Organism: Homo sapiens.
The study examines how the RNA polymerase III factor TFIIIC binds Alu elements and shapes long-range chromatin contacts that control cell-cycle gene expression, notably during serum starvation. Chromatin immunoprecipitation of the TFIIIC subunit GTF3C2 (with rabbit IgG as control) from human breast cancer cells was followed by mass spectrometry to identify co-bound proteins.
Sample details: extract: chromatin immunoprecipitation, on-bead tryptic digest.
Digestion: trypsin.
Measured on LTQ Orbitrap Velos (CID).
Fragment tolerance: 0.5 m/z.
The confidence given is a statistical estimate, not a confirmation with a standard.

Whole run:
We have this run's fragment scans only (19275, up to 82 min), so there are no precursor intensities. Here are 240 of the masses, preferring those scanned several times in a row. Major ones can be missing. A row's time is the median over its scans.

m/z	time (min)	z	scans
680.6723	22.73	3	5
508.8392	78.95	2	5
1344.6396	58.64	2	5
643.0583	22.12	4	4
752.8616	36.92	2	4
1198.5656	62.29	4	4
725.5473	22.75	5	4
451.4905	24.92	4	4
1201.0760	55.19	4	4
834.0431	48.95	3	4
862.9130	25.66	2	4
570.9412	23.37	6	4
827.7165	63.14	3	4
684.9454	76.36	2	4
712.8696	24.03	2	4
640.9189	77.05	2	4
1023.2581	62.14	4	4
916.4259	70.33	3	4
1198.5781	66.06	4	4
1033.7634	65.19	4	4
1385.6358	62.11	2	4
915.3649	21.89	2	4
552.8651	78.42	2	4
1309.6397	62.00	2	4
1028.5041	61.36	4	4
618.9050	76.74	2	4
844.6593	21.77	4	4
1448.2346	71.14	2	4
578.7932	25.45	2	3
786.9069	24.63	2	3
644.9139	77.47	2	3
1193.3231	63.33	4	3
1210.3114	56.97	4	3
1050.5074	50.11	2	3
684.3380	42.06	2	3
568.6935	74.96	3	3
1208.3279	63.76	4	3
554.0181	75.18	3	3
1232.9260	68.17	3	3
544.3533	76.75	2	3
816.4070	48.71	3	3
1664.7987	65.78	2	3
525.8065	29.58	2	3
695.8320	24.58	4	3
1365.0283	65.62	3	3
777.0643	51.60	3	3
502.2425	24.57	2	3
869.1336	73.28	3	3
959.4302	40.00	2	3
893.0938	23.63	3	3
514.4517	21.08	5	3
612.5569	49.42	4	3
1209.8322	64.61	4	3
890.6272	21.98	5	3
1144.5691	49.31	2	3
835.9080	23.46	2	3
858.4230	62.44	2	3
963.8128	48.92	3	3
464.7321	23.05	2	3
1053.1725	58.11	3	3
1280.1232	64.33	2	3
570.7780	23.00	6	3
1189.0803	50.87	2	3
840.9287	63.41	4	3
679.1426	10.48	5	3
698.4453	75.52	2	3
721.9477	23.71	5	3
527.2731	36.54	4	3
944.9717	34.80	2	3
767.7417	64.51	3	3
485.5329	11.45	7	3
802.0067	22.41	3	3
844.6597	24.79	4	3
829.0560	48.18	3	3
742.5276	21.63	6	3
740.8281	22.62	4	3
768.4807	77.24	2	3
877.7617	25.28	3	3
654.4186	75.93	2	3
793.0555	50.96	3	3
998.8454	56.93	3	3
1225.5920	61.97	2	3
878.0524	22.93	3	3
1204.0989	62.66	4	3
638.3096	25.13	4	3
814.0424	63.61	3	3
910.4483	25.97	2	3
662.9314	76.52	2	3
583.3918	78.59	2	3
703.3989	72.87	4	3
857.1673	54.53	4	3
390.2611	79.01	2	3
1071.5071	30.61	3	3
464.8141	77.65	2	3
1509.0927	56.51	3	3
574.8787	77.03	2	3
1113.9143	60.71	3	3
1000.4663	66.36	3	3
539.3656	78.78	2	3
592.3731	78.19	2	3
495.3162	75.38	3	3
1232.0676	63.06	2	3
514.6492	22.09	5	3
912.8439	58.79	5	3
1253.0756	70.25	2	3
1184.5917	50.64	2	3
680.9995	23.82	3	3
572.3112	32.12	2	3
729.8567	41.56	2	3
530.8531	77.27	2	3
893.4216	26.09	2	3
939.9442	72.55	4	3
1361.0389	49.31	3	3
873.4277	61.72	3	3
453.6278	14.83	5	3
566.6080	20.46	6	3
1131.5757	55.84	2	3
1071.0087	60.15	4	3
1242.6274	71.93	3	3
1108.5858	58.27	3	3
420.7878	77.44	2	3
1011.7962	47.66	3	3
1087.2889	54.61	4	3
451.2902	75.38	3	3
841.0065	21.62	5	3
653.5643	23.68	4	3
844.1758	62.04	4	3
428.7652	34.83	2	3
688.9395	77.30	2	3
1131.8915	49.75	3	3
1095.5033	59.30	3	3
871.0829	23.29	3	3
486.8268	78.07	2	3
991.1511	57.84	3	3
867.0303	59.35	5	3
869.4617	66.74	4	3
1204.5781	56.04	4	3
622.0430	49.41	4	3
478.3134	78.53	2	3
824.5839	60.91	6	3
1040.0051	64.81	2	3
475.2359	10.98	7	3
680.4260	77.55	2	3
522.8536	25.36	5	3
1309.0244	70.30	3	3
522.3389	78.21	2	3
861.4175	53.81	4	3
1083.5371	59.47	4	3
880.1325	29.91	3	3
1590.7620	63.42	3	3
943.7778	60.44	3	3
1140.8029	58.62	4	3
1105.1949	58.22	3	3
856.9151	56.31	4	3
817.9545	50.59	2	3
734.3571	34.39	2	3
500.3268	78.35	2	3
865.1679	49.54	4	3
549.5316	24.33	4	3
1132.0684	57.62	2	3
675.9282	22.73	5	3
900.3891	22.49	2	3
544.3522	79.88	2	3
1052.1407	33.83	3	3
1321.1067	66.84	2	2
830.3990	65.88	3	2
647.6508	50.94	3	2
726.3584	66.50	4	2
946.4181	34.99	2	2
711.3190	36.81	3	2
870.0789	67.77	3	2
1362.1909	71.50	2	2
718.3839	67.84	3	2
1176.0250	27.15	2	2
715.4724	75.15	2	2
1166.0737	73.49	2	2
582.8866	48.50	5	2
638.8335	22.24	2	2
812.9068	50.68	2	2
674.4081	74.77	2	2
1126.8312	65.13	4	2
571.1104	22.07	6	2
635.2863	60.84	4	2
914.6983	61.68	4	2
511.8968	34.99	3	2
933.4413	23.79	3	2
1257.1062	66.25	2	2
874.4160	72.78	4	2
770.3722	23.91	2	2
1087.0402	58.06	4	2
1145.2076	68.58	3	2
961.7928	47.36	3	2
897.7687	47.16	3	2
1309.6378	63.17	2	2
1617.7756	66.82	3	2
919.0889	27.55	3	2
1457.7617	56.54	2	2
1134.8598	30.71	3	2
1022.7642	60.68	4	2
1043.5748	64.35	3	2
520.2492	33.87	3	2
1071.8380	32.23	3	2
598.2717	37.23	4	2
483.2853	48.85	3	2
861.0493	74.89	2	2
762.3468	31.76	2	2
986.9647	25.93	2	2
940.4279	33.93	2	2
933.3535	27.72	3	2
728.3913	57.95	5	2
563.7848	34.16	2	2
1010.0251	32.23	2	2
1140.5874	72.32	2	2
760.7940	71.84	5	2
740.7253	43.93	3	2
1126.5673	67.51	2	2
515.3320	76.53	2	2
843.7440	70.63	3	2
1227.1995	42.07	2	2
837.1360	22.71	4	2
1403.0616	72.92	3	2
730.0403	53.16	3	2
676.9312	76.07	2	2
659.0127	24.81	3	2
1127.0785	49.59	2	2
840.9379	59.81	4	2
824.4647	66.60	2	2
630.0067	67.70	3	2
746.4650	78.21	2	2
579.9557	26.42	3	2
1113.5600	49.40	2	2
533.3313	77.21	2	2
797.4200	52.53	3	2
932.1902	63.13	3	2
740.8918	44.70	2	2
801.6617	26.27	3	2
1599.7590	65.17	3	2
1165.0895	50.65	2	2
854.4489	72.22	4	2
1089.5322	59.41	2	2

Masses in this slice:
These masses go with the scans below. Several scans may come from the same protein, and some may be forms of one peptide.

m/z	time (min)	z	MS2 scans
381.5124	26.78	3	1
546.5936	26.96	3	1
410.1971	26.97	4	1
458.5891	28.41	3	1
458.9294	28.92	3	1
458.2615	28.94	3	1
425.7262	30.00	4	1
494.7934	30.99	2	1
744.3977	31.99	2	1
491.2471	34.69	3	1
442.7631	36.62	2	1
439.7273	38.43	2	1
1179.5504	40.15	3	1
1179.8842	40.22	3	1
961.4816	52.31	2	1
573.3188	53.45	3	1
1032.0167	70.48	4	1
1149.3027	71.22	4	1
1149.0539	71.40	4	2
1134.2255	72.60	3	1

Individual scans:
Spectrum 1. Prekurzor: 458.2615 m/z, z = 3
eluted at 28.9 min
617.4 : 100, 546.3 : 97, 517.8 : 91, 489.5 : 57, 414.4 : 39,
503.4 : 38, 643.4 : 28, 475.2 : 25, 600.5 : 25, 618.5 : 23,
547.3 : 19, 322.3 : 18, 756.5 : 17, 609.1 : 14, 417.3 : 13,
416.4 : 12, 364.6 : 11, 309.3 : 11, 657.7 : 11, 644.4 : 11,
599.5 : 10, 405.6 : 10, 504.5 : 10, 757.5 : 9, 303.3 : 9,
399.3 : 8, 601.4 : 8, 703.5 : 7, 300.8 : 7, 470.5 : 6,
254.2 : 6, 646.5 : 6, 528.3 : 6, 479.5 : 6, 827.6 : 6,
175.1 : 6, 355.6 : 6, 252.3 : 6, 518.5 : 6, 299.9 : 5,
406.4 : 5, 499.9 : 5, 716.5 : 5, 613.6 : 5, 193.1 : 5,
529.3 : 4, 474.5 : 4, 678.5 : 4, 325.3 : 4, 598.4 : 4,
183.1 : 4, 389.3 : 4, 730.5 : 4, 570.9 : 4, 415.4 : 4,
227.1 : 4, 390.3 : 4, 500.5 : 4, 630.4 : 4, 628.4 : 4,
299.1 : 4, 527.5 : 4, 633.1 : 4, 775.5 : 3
Labelled peaks: 175.1 y1 | 254.2 b2 | 303.3 y2 | 309.3 y5^2 | 322.3 b5^2 | 389.3 a3 | 399.3 b3-H2O or y3-NH3 | 414.4 y7^2 | 416.4 y3 | 417.3 b3 | 503.4 y4 | 504.5 y4 M+1 | 528.3 b4-H2O | 546.3 b4 | 547.3 b4 M+1 | 609.1 y10^2 | 617.4 y5 | 618.5 y5 M+1 | 643.4 b5 | 644.4 b5 M+1 | 730.5 y6 | 756.5 b6 | 757.5 b6 M+1 | 827.6 y7
First choice: RPYEPINSIKR 99%
Source protein: General transcription factor 3C polypeptide 2 (GTF3C2, Q8WUA4)

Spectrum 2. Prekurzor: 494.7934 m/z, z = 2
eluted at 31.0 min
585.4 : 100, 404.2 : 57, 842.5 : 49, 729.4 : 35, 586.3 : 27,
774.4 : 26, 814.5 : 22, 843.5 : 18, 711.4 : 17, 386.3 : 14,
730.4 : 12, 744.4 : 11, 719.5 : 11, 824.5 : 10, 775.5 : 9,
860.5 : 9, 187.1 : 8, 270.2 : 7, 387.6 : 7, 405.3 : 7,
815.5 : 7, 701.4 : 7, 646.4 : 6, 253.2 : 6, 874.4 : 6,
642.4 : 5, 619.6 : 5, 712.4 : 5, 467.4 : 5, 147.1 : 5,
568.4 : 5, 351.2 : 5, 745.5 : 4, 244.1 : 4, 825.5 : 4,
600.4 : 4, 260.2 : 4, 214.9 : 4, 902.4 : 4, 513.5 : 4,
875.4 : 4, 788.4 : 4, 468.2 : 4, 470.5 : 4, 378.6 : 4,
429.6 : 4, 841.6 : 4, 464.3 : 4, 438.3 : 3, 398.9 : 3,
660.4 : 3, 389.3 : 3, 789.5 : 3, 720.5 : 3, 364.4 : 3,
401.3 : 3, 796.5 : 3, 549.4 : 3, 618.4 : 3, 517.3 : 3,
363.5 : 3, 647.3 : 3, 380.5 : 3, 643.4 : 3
Labelled peaks: 147.1 y1 | 253.2 b2-NH3 | 260.2 y2 | 270.2 b2 | 386.3 y4-H2O | 404.2 y4 | 405.3 y4 M+1 | 438.3 y8^2 | 470.5 b4 | 568.4 b5-NH3 | 585.4 b5 | 586.3 b5 M+1 | 642.4 b6 | 643.4 b6 M+1 | 711.4 b7-H2O | 719.5 y7 | 720.5 y7 M+1 | 729.4 b7 | 730.4 b7 M+1 | 814.5 a8 | 824.5 b8-H2O | 842.5 b8 | 843.5 b8 M+1
First choice: IRLSDGSLK 99%
Source protein: General transcription factor 3C polypeptide 2 (GTF3C2, Q8WUA4)

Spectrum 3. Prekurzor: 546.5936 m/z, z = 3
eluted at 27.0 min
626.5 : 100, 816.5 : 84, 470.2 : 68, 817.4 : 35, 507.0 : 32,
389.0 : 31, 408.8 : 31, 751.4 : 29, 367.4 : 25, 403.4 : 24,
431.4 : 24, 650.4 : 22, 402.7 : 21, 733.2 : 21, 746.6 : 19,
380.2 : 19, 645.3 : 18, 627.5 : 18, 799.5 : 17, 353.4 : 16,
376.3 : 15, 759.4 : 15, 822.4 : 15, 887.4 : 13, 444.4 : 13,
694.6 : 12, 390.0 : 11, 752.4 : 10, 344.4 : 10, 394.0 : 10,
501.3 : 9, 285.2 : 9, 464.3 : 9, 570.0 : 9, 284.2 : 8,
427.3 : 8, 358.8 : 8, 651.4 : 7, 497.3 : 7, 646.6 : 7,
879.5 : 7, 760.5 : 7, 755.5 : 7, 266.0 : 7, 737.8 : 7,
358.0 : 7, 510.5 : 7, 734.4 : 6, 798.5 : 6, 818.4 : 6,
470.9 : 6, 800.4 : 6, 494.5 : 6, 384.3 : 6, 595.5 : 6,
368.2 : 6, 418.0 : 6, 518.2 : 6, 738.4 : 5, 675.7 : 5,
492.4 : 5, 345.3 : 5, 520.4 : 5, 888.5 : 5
Labelled peaks: 284.2 y2 | 376.3 b6^2 | 380.2 y6^2 | 408.8 y7^2 | 431.4 y3 or b8-H2O^2 | 444.4 y8^2 | 497.3 b9^2 | 645.3 y5 | 650.4 b5 | 651.4 b5 M+1 | 746.6 b13^2 | 751.4 b6 | 752.4 b6 M+1 | 759.4 y6 | 760.5 y6 M+1 | 798.5 y7-H2O | 816.5 y7 | 817.4 y7 M+1 | 822.4 b7 | 879.5 b8 | 887.4 y8 | 888.5 y8 M+1
First choice: YRESNTAGNDVFHK 99%
Source protein: Chloride intracellular channel protein 3 (CLIC3, O95833)

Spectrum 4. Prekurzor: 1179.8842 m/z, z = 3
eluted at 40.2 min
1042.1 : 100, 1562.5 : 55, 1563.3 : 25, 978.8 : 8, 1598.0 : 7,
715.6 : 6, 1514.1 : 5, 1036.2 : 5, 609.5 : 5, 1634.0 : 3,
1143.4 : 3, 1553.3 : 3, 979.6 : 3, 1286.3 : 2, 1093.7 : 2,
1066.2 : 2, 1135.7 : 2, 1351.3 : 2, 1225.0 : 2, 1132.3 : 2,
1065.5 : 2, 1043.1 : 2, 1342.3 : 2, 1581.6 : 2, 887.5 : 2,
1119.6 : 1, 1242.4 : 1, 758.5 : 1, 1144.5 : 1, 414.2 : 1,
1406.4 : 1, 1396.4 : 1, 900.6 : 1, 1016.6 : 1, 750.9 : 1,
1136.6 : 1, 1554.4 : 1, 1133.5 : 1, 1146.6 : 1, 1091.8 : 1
Labelled peaks: 414.2 b5 | 609.5 y11^2 | 715.6 y13^2 | 978.8 y18^2 | 1042.1 y29^3 | 1065.5 y30^3 | 1093.7 y20^2 | 1132.3 y32^3 | 1286.3 y24^2 | 1514.1 y28^2 | 1553.3 y29-H2O^2 | 1562.5 y29^2 | 1598.0 y30^2
First choice: AAEAAPPTQEAQGETEPTEQAPDALEQAADTSRR picked at isotope +1 90%
Source protein: Cell cycle and apoptosis regulator protein 2 (CCAR2, Q8N163)

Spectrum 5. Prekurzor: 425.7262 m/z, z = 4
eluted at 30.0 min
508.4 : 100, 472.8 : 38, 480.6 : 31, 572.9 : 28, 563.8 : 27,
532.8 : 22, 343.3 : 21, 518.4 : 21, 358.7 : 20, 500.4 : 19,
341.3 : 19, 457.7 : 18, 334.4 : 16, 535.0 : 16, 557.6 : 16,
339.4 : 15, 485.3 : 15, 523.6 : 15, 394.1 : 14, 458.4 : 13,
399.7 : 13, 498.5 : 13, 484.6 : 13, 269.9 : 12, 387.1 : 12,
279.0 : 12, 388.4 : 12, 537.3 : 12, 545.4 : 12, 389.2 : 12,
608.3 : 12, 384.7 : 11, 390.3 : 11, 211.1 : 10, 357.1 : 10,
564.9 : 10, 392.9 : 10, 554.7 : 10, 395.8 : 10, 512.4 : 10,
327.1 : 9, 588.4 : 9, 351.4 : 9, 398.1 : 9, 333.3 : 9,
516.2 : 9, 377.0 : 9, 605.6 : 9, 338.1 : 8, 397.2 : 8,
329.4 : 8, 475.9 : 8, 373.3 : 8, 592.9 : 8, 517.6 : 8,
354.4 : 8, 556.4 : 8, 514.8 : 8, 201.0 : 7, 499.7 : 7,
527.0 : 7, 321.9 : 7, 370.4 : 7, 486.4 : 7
Labelled peaks: 472.8 b9^2 or y13^3 | 480.6 b14^3 | 485.3 b5 | 508.4 y9^2 | 537.3 b10^2 | 556.4 b6 | 572.9 y10^2 | 608.3 y11^2
First choice: NLGSIAKM(ox)LQ(deam)HAASNK 30% or N(deam)LGSIAKM(ox)LQHAASNK 15% or NLGSIAKM(ox)LQHAASN(deam)K 15% or anything else 40%
Same sequence; the site is what is uncertain.
Source protein: Ras GTPase-activating-like protein IQGAP1 (IQGAP1, P46940), if the peptide is right

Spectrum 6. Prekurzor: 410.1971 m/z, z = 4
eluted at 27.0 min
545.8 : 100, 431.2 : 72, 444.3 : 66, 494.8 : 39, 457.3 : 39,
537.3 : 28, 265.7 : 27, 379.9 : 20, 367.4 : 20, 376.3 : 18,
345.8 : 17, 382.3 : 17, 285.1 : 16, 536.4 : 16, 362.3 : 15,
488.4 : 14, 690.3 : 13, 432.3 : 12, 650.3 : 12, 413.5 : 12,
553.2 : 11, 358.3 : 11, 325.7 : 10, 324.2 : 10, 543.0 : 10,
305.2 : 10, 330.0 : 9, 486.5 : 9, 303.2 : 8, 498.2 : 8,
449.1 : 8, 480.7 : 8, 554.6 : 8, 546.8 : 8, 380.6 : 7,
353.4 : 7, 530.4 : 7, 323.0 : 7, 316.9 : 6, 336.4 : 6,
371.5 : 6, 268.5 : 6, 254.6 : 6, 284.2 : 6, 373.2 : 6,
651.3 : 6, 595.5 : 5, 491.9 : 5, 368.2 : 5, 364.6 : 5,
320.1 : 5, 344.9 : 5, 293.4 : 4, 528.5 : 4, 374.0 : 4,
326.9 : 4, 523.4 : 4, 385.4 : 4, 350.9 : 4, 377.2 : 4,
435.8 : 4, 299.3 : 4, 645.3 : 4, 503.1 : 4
The same neutral mass as scan 3, in a different charge state and at about the same time. Recurring here: scan 3's b5, b6^2, y2, y5 and y8^2.
Labelled peaks: 265.7 y4^2 | 284.2 y2 | 303.2 b2-NH3 | 320.1 b2 | 325.7 b5^2 | 376.3 b6^2 | 431.2 y3 | 432.3 y3 M+1 | 444.3 y8^2 | 449.1 b3 | 488.4 b9-H2O^2 | 494.8 y9^2 | 530.4 y4 | 536.4 b4 | 545.8 b10-H2O^2 | 645.3 y5 | 650.3 b5 | 651.3 b5 M+1
First choice: YRESNTAGNDVFHK 99%
Source protein: Chloride intracellular channel protein 3 (CLIC3, O95833)

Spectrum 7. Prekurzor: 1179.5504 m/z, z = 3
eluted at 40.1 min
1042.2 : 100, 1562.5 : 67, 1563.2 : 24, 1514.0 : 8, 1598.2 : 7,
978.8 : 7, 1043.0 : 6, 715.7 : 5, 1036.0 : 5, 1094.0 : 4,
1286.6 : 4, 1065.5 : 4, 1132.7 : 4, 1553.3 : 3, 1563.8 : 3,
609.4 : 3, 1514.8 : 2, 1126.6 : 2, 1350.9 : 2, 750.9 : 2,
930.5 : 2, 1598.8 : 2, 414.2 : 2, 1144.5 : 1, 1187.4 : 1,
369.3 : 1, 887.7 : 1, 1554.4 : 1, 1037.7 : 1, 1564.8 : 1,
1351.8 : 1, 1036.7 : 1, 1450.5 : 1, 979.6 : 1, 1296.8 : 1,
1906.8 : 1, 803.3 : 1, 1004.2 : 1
Labelled peaks: 414.2 b5 | 609.4 y11^2 | 715.7 y13^2 | 978.8 y18^2 | 1042.2 y29^3 | 1065.5 y30^3 | 1286.6 y24^2 | 1350.9 y25^2 | 1514.0 y28^2 | 1553.3 y29-H2O^2 | 1562.5 y29^2 | 1563.8 b16-H2O | 1564.8 b16-H2O M+1 | 1598.2 y30^2
First choice: AAEAAPPTQEAQGETEPTEQAPDALEQAADTSRR 90%
Source protein: Cell cycle and apoptosis regulator protein 2 (CCAR2, Q8N163)

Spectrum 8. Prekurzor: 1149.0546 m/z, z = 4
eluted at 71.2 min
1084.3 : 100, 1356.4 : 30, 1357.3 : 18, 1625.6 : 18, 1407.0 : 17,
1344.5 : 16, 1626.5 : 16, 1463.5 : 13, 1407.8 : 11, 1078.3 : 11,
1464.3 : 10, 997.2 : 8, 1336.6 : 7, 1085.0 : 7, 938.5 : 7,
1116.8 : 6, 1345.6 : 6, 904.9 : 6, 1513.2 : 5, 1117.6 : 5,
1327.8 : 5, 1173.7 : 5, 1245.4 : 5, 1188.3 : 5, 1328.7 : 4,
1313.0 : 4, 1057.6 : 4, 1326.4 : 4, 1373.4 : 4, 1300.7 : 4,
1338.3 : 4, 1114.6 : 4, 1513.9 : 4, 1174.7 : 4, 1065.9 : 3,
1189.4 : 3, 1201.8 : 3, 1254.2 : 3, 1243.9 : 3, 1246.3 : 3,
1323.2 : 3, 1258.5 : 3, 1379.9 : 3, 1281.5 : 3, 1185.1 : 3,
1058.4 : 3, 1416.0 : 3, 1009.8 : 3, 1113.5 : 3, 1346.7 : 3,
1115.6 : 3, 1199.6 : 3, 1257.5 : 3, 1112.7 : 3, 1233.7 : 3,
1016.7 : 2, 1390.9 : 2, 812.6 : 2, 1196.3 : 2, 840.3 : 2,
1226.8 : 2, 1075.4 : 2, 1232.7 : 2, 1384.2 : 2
Labelled peaks: 1075.4 b9 | 1084.3 y28^3 | 1188.3 b10 | 1189.4 b10 M+1 | 1245.4 b11 | 1246.3 b11 M+1 | 1326.4 b12-H2O | 1344.5 b12 | 1345.6 b12 M+1 | 1356.4 y23^2 | 1407.0 b25^2 or y24^2 | 1463.5 y25^2 | 1625.6 y28^2
First choice: EAMQQADDWLGVPQVITPEEIIHPDVDEHSVMTYLSQFPK 90%
Source protein: Filamin-B (FLNB, O75369)

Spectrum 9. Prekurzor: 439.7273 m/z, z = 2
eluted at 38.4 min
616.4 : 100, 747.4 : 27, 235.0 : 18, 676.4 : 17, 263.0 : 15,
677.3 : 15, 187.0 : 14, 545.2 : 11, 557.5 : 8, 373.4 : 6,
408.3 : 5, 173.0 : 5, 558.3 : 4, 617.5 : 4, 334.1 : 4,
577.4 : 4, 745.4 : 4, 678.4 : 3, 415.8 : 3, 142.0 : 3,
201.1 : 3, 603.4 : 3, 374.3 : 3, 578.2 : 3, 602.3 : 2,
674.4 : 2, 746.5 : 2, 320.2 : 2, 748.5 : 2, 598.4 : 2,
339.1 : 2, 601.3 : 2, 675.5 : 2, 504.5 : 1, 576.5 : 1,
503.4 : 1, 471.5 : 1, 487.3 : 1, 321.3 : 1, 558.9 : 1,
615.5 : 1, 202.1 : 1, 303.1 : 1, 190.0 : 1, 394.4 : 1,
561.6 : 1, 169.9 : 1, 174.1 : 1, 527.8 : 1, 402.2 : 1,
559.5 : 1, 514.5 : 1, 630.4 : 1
Labelled peaks: 602.3 b5-NH3 | 747.4 y6 | 748.5 y6 M+1
First choice: MDKPM(ox)LK 25% or M(ox)DKPMLK 20% or anything else 55%
Same sequence; the site is what is uncertain.
Source protein: PR domain zinc finger protein 15 (PRDM15, P57071), if the peptide is right

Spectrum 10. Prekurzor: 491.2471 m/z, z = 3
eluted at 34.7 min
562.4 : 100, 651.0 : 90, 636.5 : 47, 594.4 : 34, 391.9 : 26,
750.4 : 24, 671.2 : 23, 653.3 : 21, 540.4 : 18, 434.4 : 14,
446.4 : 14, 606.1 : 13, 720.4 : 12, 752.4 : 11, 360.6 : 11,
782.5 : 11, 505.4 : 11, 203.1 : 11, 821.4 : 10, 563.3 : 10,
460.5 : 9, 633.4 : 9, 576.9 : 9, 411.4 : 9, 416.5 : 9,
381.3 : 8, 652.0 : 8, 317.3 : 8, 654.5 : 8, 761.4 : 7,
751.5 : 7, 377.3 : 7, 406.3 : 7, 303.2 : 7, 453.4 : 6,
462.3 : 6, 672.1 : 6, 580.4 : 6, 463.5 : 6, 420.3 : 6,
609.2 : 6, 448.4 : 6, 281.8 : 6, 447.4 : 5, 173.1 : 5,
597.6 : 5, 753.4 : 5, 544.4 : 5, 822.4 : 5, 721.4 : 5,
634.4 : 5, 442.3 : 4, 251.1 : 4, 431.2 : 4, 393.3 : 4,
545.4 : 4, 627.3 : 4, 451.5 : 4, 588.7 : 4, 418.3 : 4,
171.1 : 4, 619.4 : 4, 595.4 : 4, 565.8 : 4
Labelled peaks: 303.2 y2 | 360.6 y7^2 or y10^3 | 393.3 b4 | 411.4 b8-H2O^2 | 418.3 y3 | 420.3 b8^2 | 505.4 y4 | 540.4 b5 or y10^2 | 562.4 y5 | 563.3 y5 M+1 | 633.4 y6 | 634.4 y6 M+1 | 653.3 b6 | 654.5 b6 M+1 | 720.4 y7 | 721.4 y7 M+1 | 752.4 b7 | 753.4 b7 M+1 | 821.4 b8-H2O
First choice: AN(-nh3)SHFLVSAGSDRK 70% or anything else 30%
Source protein: General transcription factor 3C polypeptide 2 (GTF3C2, Q8WUA4), if the peptide is right

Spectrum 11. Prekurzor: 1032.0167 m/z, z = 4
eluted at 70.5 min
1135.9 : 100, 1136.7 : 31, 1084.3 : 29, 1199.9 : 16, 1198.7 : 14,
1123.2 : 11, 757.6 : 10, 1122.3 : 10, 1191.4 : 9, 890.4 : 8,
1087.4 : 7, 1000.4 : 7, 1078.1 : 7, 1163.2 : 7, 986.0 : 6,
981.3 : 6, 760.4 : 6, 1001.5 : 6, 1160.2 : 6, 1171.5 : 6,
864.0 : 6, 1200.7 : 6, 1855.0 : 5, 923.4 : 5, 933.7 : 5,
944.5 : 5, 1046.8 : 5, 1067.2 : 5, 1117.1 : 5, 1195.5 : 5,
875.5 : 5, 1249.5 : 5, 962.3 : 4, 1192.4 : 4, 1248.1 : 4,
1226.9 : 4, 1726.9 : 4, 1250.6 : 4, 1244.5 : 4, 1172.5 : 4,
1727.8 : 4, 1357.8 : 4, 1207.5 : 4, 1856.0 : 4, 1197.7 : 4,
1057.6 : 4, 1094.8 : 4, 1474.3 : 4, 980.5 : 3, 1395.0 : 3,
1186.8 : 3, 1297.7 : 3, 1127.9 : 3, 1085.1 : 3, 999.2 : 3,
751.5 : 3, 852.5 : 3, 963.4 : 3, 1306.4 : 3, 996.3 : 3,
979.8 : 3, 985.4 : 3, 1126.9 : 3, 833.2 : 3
Labelled peaks: 757.6 b14^2 | 760.4 b7 | 875.5 b8 | 890.4 y16^2 | 1084.3 y30^3 | 1135.9 y21^2 | 1171.5 b11 | 1172.5 b11 M+1 | 1191.4 y22-H2O^2 | 1198.7 y33^3 | 1199.9 y22^2 | 1357.8 b12 | 1726.9 b16 | 1727.8 b16 M+1 | 1855.0 b17 | 1856.0 b17 M+1
First choice: ALEAFDLDPAQWGVNVQPYSGSPAN(deam)LAVYTALLQPHDR 30% or ALEAFDLDPAQWGVNVQPYSGSPANLAVYTALLQ(deam)PHDR 10% or anything else 60%
Same sequence; the site is what is uncertain.
Source protein: Serine hydroxymethyltransferase, mitochondrial (SHMT2, P34897), if the peptide is right

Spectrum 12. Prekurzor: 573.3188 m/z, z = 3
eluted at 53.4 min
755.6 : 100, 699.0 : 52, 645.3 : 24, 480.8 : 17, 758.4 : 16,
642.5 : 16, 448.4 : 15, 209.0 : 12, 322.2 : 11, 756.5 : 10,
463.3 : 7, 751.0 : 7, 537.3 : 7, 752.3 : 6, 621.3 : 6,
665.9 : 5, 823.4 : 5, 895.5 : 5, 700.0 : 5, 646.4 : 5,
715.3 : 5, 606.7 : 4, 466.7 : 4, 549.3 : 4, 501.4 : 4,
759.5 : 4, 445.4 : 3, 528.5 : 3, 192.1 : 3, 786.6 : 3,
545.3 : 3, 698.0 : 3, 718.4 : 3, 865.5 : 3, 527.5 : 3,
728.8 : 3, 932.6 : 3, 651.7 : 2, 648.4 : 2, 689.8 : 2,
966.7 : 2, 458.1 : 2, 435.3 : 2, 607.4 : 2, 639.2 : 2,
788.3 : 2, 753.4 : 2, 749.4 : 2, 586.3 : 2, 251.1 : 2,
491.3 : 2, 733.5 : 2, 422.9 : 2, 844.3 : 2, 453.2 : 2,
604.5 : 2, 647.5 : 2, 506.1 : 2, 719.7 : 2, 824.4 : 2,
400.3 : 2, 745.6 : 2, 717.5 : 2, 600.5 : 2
Labelled peaks: 209.0 b2 | 322.2 b3 | 435.3 b4 | 448.4 y9^2 | 480.8 b9^2 | 501.4 y5 | 537.3 b10^2 | 549.3 y11^2 | 621.3 b6 | 642.5 y13^2 | 645.3 y7 | 646.4 y7 M+1 | 665.9 b13^2 | 699.0 y14^2 | 715.3 b14^2 | 751.0 b15^2 | 752.3 b7 | 753.4 b7 M+1 | 755.6 y15^2 | 758.4 y8 | 759.5 y8 M+1 | 786.6 b16^2 | 823.4 b8 | 824.4 b8 M+1 | 895.5 y9 | 966.7 y10
First choice: AHLLADMAHISGLVAAK 99%
Source protein: Serine hydroxymethyltransferase, mitochondrial (SHMT2, P34897)

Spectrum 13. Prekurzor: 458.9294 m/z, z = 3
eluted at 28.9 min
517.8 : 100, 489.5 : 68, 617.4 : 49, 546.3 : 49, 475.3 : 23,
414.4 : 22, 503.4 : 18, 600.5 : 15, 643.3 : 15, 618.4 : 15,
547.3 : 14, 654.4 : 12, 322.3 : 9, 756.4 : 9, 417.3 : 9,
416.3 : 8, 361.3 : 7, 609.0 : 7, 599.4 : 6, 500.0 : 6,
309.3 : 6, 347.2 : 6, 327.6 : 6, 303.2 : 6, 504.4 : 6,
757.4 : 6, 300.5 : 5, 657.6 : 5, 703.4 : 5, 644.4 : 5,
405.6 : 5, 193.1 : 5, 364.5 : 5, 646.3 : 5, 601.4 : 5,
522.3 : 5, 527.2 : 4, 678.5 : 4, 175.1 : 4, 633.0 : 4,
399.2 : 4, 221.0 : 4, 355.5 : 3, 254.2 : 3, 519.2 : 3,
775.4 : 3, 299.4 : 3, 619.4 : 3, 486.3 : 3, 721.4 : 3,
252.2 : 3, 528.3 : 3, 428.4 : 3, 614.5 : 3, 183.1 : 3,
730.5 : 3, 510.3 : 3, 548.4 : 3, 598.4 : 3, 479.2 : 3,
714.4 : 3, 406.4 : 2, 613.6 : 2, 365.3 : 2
Labelled peaks: 175.1 y1 | 322.3 b7-H2O^2 | 475.3 y4 | 503.4 y10^2 | 546.3 y5 | 547.3 y5 M+1 | 600.5 y6-NH3 or b13^2 | 617.4 y6 | 618.4 y6 M+1 | 643.3 b7-H2O or y13-H2O^2 | 714.4 y7
First choice: AARAPPPPAAGSRR 85% or anything else 15%
Source protein: Transmembrane protein 238 (TMEM238, C9JI98)

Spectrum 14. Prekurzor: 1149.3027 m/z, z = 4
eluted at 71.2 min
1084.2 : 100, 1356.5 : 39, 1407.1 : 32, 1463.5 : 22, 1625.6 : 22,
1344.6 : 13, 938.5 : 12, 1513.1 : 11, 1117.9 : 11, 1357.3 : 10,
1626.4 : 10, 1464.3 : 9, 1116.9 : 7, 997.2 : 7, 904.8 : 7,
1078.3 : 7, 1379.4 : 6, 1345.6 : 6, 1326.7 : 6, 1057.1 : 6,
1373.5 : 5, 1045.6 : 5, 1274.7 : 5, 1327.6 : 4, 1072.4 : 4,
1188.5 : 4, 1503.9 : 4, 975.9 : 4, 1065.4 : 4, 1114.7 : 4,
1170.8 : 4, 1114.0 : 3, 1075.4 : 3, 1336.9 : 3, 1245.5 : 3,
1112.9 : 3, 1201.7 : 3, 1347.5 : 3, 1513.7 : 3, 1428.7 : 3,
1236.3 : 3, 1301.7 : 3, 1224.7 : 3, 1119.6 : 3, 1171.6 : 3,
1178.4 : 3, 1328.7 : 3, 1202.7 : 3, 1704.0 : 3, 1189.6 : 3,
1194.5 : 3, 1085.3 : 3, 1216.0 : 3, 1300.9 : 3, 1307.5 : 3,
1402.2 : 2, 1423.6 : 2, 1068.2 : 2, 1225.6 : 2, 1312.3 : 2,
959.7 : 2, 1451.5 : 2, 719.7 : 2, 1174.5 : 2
Labelled peaks: 938.5 y24^3 | 1075.4 b9 | 1084.2 y28^3 | 1119.6 b20^2 | 1188.5 b10 | 1189.6 b10 M+1 | 1245.5 b11 | 1326.7 b12-H2O | 1344.6 b12 | 1345.6 b12 M+1 | 1356.5 y23^2 | 1407.1 b25^2 or y24^2 | 1423.6 b13-H2O | 1463.5 y25^2 | 1513.1 y26^2 | 1625.6 y28^2
First choice: EAMQQADDWLGVPQVITPEEIIHPDVDEHSVMTYLSQFPK picked at isotope +1 40% or EAMQQADDWLGVPQ(deam)VITPEEIIHPDVDEHSVMTYLSQFPK 15% or EAMQQADDWLGVPQVITPEEIIHPDVDEHSVMTYLSQ(deam)FPK 10% or anything else 35%
Source protein: Filamin-B (FLNB, O75369), if the peptide is right

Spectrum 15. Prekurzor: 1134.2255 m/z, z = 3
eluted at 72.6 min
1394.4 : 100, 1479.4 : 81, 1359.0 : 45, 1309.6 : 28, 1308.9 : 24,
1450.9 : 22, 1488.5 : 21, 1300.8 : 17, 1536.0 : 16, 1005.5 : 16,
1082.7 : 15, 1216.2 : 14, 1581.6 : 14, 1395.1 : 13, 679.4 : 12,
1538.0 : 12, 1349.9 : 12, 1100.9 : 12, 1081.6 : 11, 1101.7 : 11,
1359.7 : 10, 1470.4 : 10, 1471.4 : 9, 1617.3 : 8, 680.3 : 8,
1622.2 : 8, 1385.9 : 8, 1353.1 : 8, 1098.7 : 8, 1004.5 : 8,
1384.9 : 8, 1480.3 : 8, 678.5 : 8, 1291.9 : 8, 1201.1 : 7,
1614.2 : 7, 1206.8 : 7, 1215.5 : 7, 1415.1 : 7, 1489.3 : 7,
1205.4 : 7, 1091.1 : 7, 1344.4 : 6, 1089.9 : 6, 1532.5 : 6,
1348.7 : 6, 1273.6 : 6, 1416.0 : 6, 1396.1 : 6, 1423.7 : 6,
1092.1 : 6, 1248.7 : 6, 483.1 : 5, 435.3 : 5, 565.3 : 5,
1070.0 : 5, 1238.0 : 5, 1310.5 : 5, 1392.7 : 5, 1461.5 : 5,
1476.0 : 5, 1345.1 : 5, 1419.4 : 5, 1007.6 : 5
Labelled peaks: 565.3 y4 | 1007.6 b9 | 1300.8 b23-H2O^2 | 1309.6 b23^2 | 1344.4 b24-H2O^2 | 1348.7 b12 | 1353.1 b24^2 | 1470.4 y25-H2O^2 or y12 | 1479.4 y25^2
First choice: EGTRHTLDPVLELQ(deam)LARLQELGFSMDDC(cam)R 20% or EGTRHTLDPVLELQLARLQ(deam)ELGFSMDDC(cam)R 20% or EGTRHTLDPVLELQLAR(cit)LQELGFSMDDC(cam)R 15% or EGTRHTLDPVLELQLARLQELGFSMDDC(cam)R picked at isotope +1 5% or anything else 40%
Source protein: Intermembrane lipid transfer protein VPS13D (VPS13D, Q5THJ4), if the peptide is right

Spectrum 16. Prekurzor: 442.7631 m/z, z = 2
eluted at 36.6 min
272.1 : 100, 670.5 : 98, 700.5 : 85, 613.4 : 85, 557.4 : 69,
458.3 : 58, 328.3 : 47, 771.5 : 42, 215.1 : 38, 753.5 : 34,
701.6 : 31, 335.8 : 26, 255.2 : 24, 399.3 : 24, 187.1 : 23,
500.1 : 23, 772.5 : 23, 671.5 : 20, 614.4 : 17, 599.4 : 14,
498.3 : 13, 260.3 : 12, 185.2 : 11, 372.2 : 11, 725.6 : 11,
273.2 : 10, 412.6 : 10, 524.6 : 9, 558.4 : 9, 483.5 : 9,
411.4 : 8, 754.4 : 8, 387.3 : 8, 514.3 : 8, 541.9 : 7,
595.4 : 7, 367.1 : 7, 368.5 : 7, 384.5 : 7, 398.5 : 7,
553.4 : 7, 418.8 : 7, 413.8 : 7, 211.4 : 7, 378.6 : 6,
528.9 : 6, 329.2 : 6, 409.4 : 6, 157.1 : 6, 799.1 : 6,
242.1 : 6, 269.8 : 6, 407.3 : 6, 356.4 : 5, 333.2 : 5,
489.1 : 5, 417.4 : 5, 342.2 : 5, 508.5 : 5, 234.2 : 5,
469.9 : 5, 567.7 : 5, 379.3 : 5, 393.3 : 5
Labelled peaks: 157.1 y1-H2O | 187.1 a2 | 215.1 b2 | 255.2 y2-NH3 | 272.1 y2 | 328.3 b3 | 335.8 y6^2 | 387.3 y3 | 399.3 a4 | 409.4 b4-H2O | 458.3 y4 | 498.3 b5 | 557.4 y5 | 558.4 y5 M+1 | 595.4 b6-H2O | 613.4 b6 | 614.4 b6 M+1 | 670.5 y6 | 671.5 y6 M+1
First choice: TLLVADPR 85% or anything else 15%

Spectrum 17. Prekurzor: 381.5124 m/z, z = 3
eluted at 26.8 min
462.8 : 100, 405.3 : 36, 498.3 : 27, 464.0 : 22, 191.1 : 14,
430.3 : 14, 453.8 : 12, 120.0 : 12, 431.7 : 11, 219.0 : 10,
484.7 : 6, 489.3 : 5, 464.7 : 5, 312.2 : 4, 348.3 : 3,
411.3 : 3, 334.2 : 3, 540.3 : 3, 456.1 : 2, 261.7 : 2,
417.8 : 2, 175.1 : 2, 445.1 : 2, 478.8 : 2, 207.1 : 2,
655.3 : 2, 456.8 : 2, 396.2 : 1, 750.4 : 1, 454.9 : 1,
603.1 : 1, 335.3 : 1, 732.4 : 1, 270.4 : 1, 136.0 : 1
Labelled peaks: 120.0 imm. F | 191.1 a2 | 219.0 b2 | 312.2 y2 | 334.2 b3 | 405.3 y7^2 | 411.3 y3 | 453.8 y8-H2O^2 | 462.8 y8^2 | 484.7 b9^2 | 489.3 y9-H2O^2 | 498.3 y9^2 | 540.3 y4 | 655.3 y5
First choice: FADGPDEVHR 99%
Source protein: Acyl-CoA dehydrogenase family member 10 (ACAD10, Q6JQN1)

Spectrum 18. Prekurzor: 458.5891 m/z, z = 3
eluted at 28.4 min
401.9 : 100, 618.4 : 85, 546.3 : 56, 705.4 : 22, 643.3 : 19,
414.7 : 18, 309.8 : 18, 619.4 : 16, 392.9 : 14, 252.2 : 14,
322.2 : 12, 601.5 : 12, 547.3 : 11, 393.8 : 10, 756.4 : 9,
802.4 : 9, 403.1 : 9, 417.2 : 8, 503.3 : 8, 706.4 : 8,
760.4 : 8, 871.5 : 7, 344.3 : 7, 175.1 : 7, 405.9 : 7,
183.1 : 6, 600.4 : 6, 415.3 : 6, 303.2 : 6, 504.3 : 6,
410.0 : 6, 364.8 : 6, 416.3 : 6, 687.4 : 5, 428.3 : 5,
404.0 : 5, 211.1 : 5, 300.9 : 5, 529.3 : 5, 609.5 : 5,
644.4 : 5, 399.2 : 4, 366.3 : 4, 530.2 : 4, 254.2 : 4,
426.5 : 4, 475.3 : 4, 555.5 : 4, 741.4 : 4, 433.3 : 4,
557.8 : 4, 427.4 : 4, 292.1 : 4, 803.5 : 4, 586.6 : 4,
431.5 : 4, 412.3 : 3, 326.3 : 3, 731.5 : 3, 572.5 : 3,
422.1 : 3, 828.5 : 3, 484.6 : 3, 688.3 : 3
Relative to scan 1, the neutral mass is about 0.98 Da heavier. Shared peaks include that scan's b5^2, b6, y1, y2, y4, y5^2, y7^2 and y10^2.
Labelled peaks: 175.1 y1 | 252.2 y4^2 | 254.2 b2 | 303.2 y2 | 309.8 y5^2 | 322.2 b5^2 | 366.3 y6^2 | 414.7 y7^2 | 417.2 b3 | 503.3 y4 | 546.3 b4 | 547.3 b4 M+1 | 609.5 y10^2 | 618.4 y5 | 619.4 y5 M+1 | 643.3 b5 | 644.4 b5 M+1 | 731.5 y6 | 756.4 b6 | 828.5 y7 | 871.5 b7
First choice: RPYEPIN(deam)SIKR 99%
Source protein: General transcription factor 3C polypeptide 2 (GTF3C2, Q8WUA4)

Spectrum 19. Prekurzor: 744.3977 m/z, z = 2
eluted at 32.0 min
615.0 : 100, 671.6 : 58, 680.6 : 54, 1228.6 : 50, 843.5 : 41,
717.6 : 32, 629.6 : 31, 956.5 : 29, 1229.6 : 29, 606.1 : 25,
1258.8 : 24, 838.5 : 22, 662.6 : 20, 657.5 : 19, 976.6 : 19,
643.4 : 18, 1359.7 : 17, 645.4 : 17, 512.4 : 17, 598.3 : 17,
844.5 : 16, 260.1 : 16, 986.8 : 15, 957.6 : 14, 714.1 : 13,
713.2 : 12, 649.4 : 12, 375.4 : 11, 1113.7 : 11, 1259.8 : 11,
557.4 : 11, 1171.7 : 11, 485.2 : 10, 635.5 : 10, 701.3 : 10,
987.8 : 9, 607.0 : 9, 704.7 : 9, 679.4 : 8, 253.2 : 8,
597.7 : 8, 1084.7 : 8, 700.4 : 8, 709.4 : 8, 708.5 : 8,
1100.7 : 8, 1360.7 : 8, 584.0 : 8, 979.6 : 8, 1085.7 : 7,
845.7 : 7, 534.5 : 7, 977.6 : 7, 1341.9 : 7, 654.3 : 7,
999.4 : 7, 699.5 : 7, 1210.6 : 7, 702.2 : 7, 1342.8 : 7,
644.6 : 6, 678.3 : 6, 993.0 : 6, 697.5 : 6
Labelled peaks: 260.1 y2 | 375.4 y3 | 512.4 y4 | 557.4 b10^2 | 615.0 b11^2 | 629.6 y11^2 | 643.4 y5 | 644.6 y5 M+1 | 645.4 b6 | 671.6 b12^2 or y12-H2O^2 | 680.6 y12^2 | 843.5 y7 | 844.5 y7 M+1 | 956.5 y8 | 957.6 y8 M+1 | 976.6 b9 | 977.6 b9 M+1 | 1084.7 y9 | 1113.7 b10 | 1171.7 y10 | 1210.6 b11-H2O | 1228.6 b11 | 1229.6 b11 M+1 | 1258.8 y11 | 1259.8 y11 M+1 | 1359.7 y12 | 1360.7 y12 M+1
First choice: KTSSQLVTMHDLK 99%
Source protein: General transcription factor 3C polypeptide 5 (GTF3C5, Q9Y5Q8)

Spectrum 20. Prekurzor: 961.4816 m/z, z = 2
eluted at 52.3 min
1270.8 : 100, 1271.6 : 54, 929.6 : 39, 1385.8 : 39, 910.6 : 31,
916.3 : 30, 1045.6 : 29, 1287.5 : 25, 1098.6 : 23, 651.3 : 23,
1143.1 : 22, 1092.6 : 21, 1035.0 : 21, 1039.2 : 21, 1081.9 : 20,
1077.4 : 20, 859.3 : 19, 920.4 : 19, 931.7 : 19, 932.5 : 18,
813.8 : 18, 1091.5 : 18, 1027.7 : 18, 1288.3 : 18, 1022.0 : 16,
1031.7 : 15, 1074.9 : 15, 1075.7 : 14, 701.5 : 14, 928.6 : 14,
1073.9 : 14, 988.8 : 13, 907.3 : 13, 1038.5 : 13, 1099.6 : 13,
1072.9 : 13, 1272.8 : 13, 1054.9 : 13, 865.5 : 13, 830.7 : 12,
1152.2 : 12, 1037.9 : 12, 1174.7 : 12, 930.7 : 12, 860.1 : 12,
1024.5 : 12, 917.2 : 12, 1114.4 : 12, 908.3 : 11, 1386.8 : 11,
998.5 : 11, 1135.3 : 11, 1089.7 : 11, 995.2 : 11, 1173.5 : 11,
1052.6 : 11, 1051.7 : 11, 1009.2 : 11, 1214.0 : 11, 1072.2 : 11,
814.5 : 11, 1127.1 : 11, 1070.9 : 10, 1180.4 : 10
Labelled peaks: 651.3 b5 | 701.5 y6 | 830.7 y7 | 859.3 b7-H2O | 1045.6 y9 | 1092.6 b9 | 1174.7 y10
First choice: FFLQDPQ(deam)SQELDVQVK 65% or FFLQ(deam)DPQSQELDVQVK 10% or anything else 25%
Same sequence; the site is what is uncertain.
Source protein: Extended synaptotagmin-1 (ESYT1, Q9BSJ8), if the peptide is right

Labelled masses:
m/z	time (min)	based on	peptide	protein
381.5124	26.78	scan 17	FADGPDEVHR	ACAD10
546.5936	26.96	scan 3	YRESNTAGNDVFHK	CLIC3
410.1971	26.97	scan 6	YRESNTAGNDVFHK	CLIC3
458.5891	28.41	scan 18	RPYEPIN(deam)SIKR	GTF3C2
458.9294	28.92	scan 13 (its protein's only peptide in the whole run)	AARAPPPPAAGSRR	TMEM238 (rests on one peptide)
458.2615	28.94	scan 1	RPYEPINSIKR	GTF3C2
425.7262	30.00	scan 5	NLGSIAKM(ox)LQ(deam)HAASNK (only a guess)	IQGAP1, if the peptide is right
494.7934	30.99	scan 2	IRLSDGSLK	GTF3C2
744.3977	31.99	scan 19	KTSSQLVTMHDLK	GTF3C5
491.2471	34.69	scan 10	AN(-nh3)SHFLVSAGSDRK (uncertain)	GTF3C2, if the peptide is right
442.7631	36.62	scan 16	TLLVADPR	-
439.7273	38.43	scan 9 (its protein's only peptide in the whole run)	MDKPM(ox)LK (only a guess)	PRDM15, if the peptide is right (rests on one peptide)
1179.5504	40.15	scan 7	AAEAAPPTQEAQGETEPTEQAPDALEQAADTSRR	CCAR2
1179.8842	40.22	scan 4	AAEAAPPTQEAQGETEPTEQAPDALEQAADTSRR picked at isotope +1	CCAR2
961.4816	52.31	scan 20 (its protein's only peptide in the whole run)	FFLQDPQ(deam)SQELDVQVK (uncertain)	ESYT1, if the peptide is right (rests on one peptide)
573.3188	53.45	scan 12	AHLLADMAHISGLVAAK	SHMT2
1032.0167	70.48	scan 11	ALEAFDLDPAQWGVNVQPYSGSPAN(deam)LAVYTALLQPHDR (only a guess)	SHMT2, if the peptide is right
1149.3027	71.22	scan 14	EAMQQADDWLGVPQVITPEEIIHPDVDEHSVMTYLSQFPK picked at isotope +1 (only a guess)	FLNB, if the peptide is right
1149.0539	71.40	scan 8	EAMQQADDWLGVPQVITPEEIIHPDVDEHSVMTYLSQFPK	FLNB
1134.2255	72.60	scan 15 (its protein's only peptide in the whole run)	EGTRHTLDPVLELQ(deam)LARLQELGFSMDDC(cam)R (only a guess)	VPS13D, if the peptide is right (rests on one peptide)

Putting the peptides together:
- Scans 1, 2 and 18: 2 peptides of General transcription factor 3C polypeptide 2 (GTF3C2, Q8WUA4). These scans cover residues 594-602 and 645-655 of its 911 residues. Scan 10 may belong here too.